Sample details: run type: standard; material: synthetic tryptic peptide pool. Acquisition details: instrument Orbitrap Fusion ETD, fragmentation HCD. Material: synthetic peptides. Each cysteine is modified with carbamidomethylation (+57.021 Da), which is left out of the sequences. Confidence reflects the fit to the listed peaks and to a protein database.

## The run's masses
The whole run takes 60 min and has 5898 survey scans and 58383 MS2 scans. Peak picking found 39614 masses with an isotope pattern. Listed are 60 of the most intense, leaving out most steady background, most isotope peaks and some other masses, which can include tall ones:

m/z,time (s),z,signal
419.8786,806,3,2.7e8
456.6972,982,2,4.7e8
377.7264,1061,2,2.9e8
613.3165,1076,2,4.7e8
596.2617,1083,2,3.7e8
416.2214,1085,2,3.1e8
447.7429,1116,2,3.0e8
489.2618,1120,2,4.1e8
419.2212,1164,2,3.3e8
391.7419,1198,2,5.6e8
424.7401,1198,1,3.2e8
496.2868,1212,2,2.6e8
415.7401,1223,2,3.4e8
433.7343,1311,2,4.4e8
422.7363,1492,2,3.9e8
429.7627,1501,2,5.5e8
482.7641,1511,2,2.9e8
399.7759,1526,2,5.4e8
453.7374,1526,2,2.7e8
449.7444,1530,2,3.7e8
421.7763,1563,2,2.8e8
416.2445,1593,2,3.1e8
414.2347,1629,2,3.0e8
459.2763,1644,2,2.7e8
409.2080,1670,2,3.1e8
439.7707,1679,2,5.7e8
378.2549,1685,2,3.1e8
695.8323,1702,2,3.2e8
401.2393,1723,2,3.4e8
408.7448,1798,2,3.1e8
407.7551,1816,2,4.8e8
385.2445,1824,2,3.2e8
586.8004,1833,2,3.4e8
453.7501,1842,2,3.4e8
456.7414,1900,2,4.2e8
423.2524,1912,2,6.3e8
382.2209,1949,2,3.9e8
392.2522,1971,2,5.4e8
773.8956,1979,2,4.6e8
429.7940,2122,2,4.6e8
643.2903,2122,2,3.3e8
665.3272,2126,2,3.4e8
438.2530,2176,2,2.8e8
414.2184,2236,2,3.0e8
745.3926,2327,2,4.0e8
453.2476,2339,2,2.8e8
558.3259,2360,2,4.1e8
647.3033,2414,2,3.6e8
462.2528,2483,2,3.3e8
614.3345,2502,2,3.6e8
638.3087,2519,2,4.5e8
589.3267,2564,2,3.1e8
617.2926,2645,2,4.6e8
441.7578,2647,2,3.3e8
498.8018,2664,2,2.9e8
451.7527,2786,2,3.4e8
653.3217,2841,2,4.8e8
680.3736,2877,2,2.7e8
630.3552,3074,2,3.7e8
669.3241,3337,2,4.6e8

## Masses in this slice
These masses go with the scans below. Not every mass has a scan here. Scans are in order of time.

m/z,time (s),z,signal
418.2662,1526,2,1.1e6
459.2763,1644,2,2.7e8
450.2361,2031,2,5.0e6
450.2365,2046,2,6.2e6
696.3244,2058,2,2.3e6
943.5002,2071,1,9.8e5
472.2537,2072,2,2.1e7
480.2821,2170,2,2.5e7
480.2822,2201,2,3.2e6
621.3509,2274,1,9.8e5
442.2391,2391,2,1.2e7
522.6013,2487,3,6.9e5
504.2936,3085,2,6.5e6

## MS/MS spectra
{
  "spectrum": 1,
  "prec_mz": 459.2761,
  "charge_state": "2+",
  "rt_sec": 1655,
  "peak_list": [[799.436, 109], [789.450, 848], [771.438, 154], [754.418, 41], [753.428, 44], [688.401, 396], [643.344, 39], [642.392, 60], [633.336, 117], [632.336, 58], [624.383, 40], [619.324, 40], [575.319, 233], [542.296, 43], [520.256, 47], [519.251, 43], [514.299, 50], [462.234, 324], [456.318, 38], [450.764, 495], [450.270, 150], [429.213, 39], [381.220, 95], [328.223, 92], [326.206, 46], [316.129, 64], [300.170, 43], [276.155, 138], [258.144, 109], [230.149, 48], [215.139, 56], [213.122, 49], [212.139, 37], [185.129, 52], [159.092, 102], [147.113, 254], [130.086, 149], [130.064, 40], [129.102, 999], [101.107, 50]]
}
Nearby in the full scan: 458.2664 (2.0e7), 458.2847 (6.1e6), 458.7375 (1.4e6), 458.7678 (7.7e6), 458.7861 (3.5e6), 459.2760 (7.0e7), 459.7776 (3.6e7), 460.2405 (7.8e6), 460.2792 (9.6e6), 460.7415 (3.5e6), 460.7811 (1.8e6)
Candidates, best first: {"KTLLWEK": "98%"}
Peak identities:
147.113 y1
276.155 y2
462.234 y3
575.319 y4
688.401 y5
789.450 y6
230.149 b2
456.318 b4
642.392 b5
771.438 b6
129.102 y1-H2O
130.086 y1-NH3
258.144 y2-H2O
212.139 b2-H2O
213.122 b2-NH3
326.206 b3-NH3
624.383 b5-H2O
753.428 b6-H2O
754.418 b6-NH3
101.107 a1
450.270 parent-H2O^2+
450.764 parent-NH3^2+
215.139 TL internal
300.170 LW internal
316.129 WE internal
328.223 TLL internal
429.213 LWE internal
514.299 TLLW internal
542.296 LLWE internal
159.092 W immonium

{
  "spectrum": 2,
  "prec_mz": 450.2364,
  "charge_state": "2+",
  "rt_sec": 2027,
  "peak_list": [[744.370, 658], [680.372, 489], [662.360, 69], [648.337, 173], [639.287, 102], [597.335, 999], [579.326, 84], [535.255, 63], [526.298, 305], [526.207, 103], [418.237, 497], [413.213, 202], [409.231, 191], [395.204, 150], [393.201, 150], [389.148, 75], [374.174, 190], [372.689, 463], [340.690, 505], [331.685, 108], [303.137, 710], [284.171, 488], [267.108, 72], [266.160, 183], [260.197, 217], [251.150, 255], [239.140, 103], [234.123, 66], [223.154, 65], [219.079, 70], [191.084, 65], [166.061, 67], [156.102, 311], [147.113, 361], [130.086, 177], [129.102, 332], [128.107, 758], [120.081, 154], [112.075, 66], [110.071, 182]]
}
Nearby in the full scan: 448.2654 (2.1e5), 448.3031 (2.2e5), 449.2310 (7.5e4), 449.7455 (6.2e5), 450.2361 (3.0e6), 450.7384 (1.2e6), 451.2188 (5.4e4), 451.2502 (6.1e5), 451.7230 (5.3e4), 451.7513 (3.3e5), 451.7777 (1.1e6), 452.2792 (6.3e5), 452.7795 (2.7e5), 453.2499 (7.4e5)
Candidates, best first: {"[+42.0106]-LM[+15.9949]ALEHK": "90%"}
Peak identities:
147.113 y1
284.171 y2
413.213 y3
526.298 y4
597.335 y5
744.370 y6
372.689 y6^2+
156.102 b1
303.137 b2
374.174 b3
129.102 y1-H2O
130.086 y1-NH3
266.160 y2-H2O
395.204 y3-H2O
579.326 y5-H2O
680.372 y6-CH4SO
340.690 y6-CH4SO^2+
239.140 b2-CH4SO
128.107 a1
418.237 parent-CH4SO^2+
191.084 M[+15.9949]A-CO internal
219.079 M[+15.9949]A internal
267.108 EH internal
110.071 H immonium

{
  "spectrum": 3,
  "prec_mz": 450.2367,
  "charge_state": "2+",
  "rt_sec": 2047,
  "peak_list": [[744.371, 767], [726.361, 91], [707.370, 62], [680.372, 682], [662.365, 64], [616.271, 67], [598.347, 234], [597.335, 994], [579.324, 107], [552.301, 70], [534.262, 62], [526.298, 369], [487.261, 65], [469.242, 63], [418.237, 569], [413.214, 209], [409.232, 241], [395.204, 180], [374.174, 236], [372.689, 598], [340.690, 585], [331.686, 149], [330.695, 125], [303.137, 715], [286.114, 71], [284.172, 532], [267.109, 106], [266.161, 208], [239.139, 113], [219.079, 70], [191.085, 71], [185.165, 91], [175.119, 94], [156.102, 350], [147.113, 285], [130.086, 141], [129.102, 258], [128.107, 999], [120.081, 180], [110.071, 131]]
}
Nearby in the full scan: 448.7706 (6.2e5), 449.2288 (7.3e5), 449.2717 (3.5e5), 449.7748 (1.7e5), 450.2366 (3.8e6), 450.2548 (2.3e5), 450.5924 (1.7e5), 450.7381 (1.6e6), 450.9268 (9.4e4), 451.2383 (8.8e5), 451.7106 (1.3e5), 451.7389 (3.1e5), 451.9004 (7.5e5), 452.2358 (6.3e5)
The same precursor as scan 2 and at about the same time. The peaks in common include that scan's b3, y1, y2, y3, y4, y5, y6 and y6^2+.
Candidates, best first: {"[+42.0106]-LM[+15.9949]ALEHK": "85%"}
Peak identities:
147.113 y1
284.172 y2
413.214 y3
526.298 y4
597.335 y5
744.371 y6
372.689 y6^2+
156.102 b1
303.137 b2
374.174 b3
487.261 b4
129.102 y1-H2O
130.086 y1-NH3
266.161 y2-H2O
395.204 y3-H2O
579.324 y5-H2O
680.372 y6-CH4SO
726.361 y6-H2O
340.690 y6-CH4SO^2+
239.139 b2-CH4SO
552.301 b5-CH4SO
128.107 a1
418.237 parent-CH4SO^2+
191.085 M[+15.9949]A-CO internal
219.079 M[+15.9949]A internal
267.109 EH internal
110.071 H immonium

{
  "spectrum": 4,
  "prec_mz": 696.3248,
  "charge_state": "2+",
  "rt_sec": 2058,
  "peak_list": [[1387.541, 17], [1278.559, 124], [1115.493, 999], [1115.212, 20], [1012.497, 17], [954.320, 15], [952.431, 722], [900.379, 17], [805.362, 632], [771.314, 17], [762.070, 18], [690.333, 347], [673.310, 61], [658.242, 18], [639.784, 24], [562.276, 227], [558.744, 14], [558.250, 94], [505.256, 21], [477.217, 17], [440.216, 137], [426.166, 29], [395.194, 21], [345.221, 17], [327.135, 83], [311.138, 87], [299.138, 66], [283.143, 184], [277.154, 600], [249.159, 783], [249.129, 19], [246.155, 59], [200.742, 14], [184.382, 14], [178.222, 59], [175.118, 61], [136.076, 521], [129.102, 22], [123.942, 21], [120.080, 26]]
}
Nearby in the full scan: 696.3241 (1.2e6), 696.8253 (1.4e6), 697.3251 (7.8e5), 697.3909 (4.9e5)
Candidates, best first: {"IYYFDQGCVAR": "99%"}
Peak identities:
175.118 y1
246.155 y2
345.221 y3
505.256 y4
562.276 y5
690.333 y6
805.362 y7
952.431 y8
1115.493 y9
558.250 y9^2+
1278.559 y10
639.784 y10^2+
277.154 b2
440.216 b3
673.310 y6-NH3
249.159 a2
283.143 YF-CO internal
299.138 YY-CO internal
311.138 YF internal
327.135 YY internal
426.166 YFD internal
120.080 F immonium
136.076 Y immonium

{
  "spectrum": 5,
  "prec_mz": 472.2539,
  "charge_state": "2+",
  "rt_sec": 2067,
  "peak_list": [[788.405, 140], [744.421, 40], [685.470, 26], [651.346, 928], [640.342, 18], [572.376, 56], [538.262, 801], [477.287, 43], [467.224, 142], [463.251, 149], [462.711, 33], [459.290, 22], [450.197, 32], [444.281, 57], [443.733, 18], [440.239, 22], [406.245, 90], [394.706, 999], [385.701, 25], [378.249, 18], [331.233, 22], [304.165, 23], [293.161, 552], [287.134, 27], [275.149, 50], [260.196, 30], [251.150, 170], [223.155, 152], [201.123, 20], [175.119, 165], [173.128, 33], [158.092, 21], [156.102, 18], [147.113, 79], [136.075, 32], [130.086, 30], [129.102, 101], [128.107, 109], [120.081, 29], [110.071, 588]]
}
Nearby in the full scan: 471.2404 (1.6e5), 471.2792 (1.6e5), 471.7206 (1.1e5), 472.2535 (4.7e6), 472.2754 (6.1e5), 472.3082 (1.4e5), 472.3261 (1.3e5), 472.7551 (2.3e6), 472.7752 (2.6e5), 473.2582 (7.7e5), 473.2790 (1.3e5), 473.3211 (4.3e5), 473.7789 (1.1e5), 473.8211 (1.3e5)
Candidates, best first: {"[+42.0106]-IHLAYER": "90%"}
Peak identities:
175.119 y1
304.165 y2
467.224 y3
538.262 y4
651.346 y5
788.405 y6
394.706 y6^2+
156.102 b1
293.161 b2
406.245 b3
477.287 b4
640.342 b5
158.092 y1-NH3
287.134 y2-NH3
450.197 y3-NH3
385.701 y6-H2O^2+
275.149 b2-H2O
128.107 a1
378.249 a3
463.251 parent-H2O^2+
223.155 HL-CO internal
251.150 HL internal
110.071 H immonium
136.075 Y immonium

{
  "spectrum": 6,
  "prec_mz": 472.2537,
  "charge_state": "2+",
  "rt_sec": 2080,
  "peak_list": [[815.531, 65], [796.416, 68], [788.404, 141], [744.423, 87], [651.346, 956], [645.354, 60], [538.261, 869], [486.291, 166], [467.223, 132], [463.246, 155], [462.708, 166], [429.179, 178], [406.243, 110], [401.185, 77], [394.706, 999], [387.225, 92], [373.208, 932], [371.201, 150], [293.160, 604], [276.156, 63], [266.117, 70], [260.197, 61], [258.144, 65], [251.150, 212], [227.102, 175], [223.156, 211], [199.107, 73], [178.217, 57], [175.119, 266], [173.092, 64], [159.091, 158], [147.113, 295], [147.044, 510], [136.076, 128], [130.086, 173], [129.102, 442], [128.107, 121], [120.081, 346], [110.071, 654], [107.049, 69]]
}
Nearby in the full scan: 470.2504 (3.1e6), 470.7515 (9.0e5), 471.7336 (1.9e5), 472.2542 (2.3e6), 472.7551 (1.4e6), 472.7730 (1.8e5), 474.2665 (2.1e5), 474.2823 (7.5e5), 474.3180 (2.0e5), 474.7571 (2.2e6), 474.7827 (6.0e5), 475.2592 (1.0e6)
The same precursor as scan 5 and at about the same time. Shared peaks include that scan's b2, b3, y1, y3, y4, y5, y6 and y6^2+.
Candidates, best first: {"[+42.0106]-IHLAYER": "85%"}
Peak identities:
175.119 y1
467.223 y3
538.261 y4
651.346 y5
788.404 y6
394.706 y6^2+
293.160 b2
406.243 b3
128.107 a1
463.246 parent-H2O^2+
223.156 HL-CO internal
251.150 HL internal
110.071 H immonium
136.076 Y immonium

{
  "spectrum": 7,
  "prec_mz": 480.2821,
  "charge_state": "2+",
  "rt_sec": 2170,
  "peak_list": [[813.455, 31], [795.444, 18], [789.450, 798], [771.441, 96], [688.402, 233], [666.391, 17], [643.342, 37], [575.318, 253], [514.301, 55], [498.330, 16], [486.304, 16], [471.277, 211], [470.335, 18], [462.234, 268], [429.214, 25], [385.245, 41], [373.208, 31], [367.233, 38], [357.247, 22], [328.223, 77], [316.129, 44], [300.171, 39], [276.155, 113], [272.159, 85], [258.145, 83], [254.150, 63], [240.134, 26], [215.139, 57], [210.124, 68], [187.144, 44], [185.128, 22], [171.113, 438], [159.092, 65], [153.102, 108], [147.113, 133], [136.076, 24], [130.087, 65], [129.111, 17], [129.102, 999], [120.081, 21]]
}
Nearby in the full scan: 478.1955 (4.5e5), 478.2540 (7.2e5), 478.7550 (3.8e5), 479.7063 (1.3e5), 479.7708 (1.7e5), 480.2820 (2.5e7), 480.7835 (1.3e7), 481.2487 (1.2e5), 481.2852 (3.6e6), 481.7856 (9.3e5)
Against scan 1, this peptide measures about 42.01 Da heavier. Recurring here: scan 1's y1, y2, y3, y4, y5 and y6. Moved by the same mass: scan 1's b2 to 272.159, b4 to 498.330, b6 to 813.455.
Candidates, best first: {"[+42.0106]-KTLLWEK": "90%"}
Peak identities:
147.113 y1
276.155 y2
462.234 y3
575.318 y4
688.402 y5
789.450 y6
171.113 b1
272.159 b2
385.245 b3
498.330 b4
813.455 b6
129.102 y1-H2O
130.087 y1-NH3
258.145 y2-H2O
771.441 y6-H2O
254.150 b2-H2O
367.233 b3-H2O
666.391 b5-H2O
795.444 b6-H2O
357.247 a3
470.335 a4
471.277 parent-H2O^2+
187.144 TL-CO internal
215.139 TL internal
300.171 LW internal
316.129 WE internal
328.223 TLL internal
429.214 LWE internal
514.301 TLLW internal
159.092 W immonium

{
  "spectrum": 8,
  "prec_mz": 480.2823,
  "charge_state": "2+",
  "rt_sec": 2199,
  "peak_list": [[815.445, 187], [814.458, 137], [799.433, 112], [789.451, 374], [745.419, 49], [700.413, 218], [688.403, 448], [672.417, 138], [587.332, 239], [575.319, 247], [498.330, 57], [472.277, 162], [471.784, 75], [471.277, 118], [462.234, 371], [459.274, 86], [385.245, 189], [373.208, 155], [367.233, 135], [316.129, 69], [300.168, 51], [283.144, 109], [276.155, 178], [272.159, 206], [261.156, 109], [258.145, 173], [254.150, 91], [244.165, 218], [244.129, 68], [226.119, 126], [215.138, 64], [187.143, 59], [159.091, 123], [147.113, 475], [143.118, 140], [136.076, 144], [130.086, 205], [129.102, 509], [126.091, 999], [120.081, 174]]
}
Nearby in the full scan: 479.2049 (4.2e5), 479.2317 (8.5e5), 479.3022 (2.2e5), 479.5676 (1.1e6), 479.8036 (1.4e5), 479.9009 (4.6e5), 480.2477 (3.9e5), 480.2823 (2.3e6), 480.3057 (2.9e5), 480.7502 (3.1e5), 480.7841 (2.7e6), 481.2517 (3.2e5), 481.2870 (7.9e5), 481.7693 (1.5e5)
The same precursor as scan 7 and at about the same time. Shared peaks include that scan's b3, b4, y1, y2, y3, y4, y5 and y6.
Candidates, best first: {"[+42.0106]-KTLLWEK": "90%"}
Peak identities:
147.113 y1
276.155 y2
462.234 y3
575.319 y4
688.403 y5
789.451 y6
272.159 b2
385.245 b3
498.330 b4
129.102 y1-H2O
130.086 y1-NH3
258.145 y2-H2O
254.150 b2-H2O
367.233 b3-H2O
143.118 a1
244.165 a2
471.277 parent-H2O^2+
187.143 TL-CO internal
215.138 TL internal
300.168 LW internal
316.129 WE internal
159.091 W immonium

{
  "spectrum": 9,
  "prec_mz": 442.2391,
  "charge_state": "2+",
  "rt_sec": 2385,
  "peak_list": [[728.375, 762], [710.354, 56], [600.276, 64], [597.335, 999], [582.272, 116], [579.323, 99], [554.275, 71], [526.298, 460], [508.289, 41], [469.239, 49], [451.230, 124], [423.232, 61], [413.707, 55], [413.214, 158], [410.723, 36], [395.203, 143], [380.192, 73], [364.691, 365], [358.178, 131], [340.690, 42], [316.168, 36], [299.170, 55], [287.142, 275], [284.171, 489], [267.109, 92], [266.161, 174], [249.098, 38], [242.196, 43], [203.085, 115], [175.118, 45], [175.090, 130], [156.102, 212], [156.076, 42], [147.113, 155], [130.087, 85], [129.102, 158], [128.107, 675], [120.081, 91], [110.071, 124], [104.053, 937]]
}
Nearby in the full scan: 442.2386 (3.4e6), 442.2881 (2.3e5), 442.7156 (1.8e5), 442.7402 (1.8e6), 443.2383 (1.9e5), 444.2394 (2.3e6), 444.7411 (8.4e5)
Relative to scan 2, the neutral mass is about 15.99 Da lighter. Shared peaks include that scan's b1, y1, y2, y3, y4 and y5. Shifted by that mass, divided by the ion's charge: scan 2's b2 to 287.142, b3 to 358.178, y6 to 728.375, y6^2+ to 364.691.
Candidates, best first: {"[+42.0106]-LMALEHK": "85%"}
Peak identities:
147.113 y1
284.171 y2
413.214 y3
526.298 y4
597.335 y5
299.170 y5^2+
728.375 y6
364.691 y6^2+
156.102 b1
287.142 b2
358.178 b3
129.102 y1-H2O
130.087 y1-NH3
266.161 y2-H2O
395.203 y3-H2O
508.289 y4-H2O
579.323 y5-H2O
128.107 a1
175.090 MA-CO internal
203.085 MA internal
249.098 EH-H2O internal
267.109 EH internal
316.168 MAL internal
380.192 LEH internal
451.230 ALEH internal
104.053 M immonium
110.071 H immonium

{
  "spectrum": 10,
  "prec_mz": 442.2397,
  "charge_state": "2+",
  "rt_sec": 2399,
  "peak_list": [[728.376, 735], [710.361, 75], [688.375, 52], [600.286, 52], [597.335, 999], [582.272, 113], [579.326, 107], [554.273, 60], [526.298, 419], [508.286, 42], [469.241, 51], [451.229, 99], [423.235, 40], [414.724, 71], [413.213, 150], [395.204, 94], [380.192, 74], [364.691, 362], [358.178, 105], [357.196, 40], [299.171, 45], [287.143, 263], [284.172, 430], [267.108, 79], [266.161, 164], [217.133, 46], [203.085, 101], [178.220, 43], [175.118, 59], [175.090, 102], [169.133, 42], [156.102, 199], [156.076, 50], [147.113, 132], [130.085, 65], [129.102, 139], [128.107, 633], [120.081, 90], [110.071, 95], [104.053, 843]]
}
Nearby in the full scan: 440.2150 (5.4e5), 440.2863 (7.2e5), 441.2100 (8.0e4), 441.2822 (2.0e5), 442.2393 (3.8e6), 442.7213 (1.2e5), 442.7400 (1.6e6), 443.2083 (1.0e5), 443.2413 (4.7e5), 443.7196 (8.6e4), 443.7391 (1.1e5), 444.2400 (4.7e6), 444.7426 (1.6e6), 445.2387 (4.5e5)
The same precursor as scan 9 and at about the same time. The peaks in common include scan 9's y1, y2, y3, y4, y5, y5^2+, y6 and y6^2+.
Candidates, best first: {"[+42.0106]-LMALEHK": "85%"}
Peak identities:
147.113 y1
284.172 y2
413.213 y3
526.298 y4
597.335 y5
299.171 y5^2+
728.376 y6
364.691 y6^2+
156.102 b1
287.143 b2
358.178 b3
129.102 y1-H2O
130.085 y1-NH3
266.161 y2-H2O
395.204 y3-H2O
508.286 y4-H2O
579.326 y5-H2O
710.361 y6-H2O
128.107 a1
175.090 MA-CO internal
203.085 MA internal
267.108 EH internal
380.192 LEH internal
451.229 ALEH internal
104.053 M immonium
110.071 H immonium

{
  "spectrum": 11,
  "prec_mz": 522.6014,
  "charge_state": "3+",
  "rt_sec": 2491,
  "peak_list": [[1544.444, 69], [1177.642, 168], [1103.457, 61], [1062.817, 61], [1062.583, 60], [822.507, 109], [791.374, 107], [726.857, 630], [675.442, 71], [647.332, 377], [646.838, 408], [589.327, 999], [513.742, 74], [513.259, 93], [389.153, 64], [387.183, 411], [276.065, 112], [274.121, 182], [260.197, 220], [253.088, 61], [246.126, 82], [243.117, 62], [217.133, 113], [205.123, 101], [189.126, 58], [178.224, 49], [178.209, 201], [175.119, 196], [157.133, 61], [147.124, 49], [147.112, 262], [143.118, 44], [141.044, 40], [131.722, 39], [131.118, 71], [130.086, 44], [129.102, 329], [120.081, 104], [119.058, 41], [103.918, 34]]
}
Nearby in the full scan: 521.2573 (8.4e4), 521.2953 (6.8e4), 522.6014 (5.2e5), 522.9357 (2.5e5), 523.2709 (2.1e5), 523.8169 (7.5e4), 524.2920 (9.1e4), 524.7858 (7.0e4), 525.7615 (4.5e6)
Candidates, best first: {"ICDPEEFLKSSLK": "99%"}
Peak identities:
147.112 y1
260.197 y2
675.442 y6
822.507 y7
1177.642 y10
589.327 y10^2+
646.838 y11^2+
726.857 y12^2+
274.121 b2
389.153 b3
129.102 y1-H2O
130.086 y1-NH3
1062.583 y9-H2O
246.126 a2
276.065 CD internal
120.081 F immonium

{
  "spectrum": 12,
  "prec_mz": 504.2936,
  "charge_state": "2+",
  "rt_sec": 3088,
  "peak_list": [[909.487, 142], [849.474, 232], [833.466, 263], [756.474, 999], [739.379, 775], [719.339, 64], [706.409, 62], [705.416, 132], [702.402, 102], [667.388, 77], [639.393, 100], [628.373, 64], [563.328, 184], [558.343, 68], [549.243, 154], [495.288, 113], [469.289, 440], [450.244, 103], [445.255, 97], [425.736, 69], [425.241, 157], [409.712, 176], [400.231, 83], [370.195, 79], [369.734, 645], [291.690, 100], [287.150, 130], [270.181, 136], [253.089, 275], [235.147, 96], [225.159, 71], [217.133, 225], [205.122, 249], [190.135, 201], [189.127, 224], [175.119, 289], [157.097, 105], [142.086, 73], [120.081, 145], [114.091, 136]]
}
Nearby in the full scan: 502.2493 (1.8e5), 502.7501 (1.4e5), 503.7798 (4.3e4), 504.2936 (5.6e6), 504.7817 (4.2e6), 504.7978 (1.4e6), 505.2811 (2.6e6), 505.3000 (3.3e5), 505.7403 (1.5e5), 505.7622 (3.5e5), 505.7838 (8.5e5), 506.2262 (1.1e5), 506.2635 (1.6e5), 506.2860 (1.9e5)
Candidates, best first: {"[+42.0106]-VFRLFQR": "80%"}
Peak identities:
175.119 y1
450.244 y3
563.328 y4
142.086 b1
445.255 b3
558.343 b4
705.416 b5
833.466 b6
702.402 y5-NH3
849.474 y6-NH3
425.241 y6-NH3^2+
114.091 a1
495.288 parent-H2O^2+
120.081 F immonium

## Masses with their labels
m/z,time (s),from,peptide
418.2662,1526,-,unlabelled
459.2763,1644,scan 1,KTLLWEK
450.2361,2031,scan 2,[+42.0106]-LM[+15.9949]ALEHK
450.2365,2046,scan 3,[+42.0106]-LM[+15.9949]ALEHK
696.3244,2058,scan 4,IYYFDQGCVAR
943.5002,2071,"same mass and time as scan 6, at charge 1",[+42.0106]-IHLAYER
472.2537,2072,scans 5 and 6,[+42.0106]-IHLAYER
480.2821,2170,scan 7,[+42.0106]-KTLLWEK
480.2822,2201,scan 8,[+42.0106]-KTLLWEK
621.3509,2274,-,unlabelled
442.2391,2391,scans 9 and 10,[+42.0106]-LMALEHK
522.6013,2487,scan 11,ICDPEEFLKSSLK
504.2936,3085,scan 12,[+42.0106]-VFRLFQR (uncertain)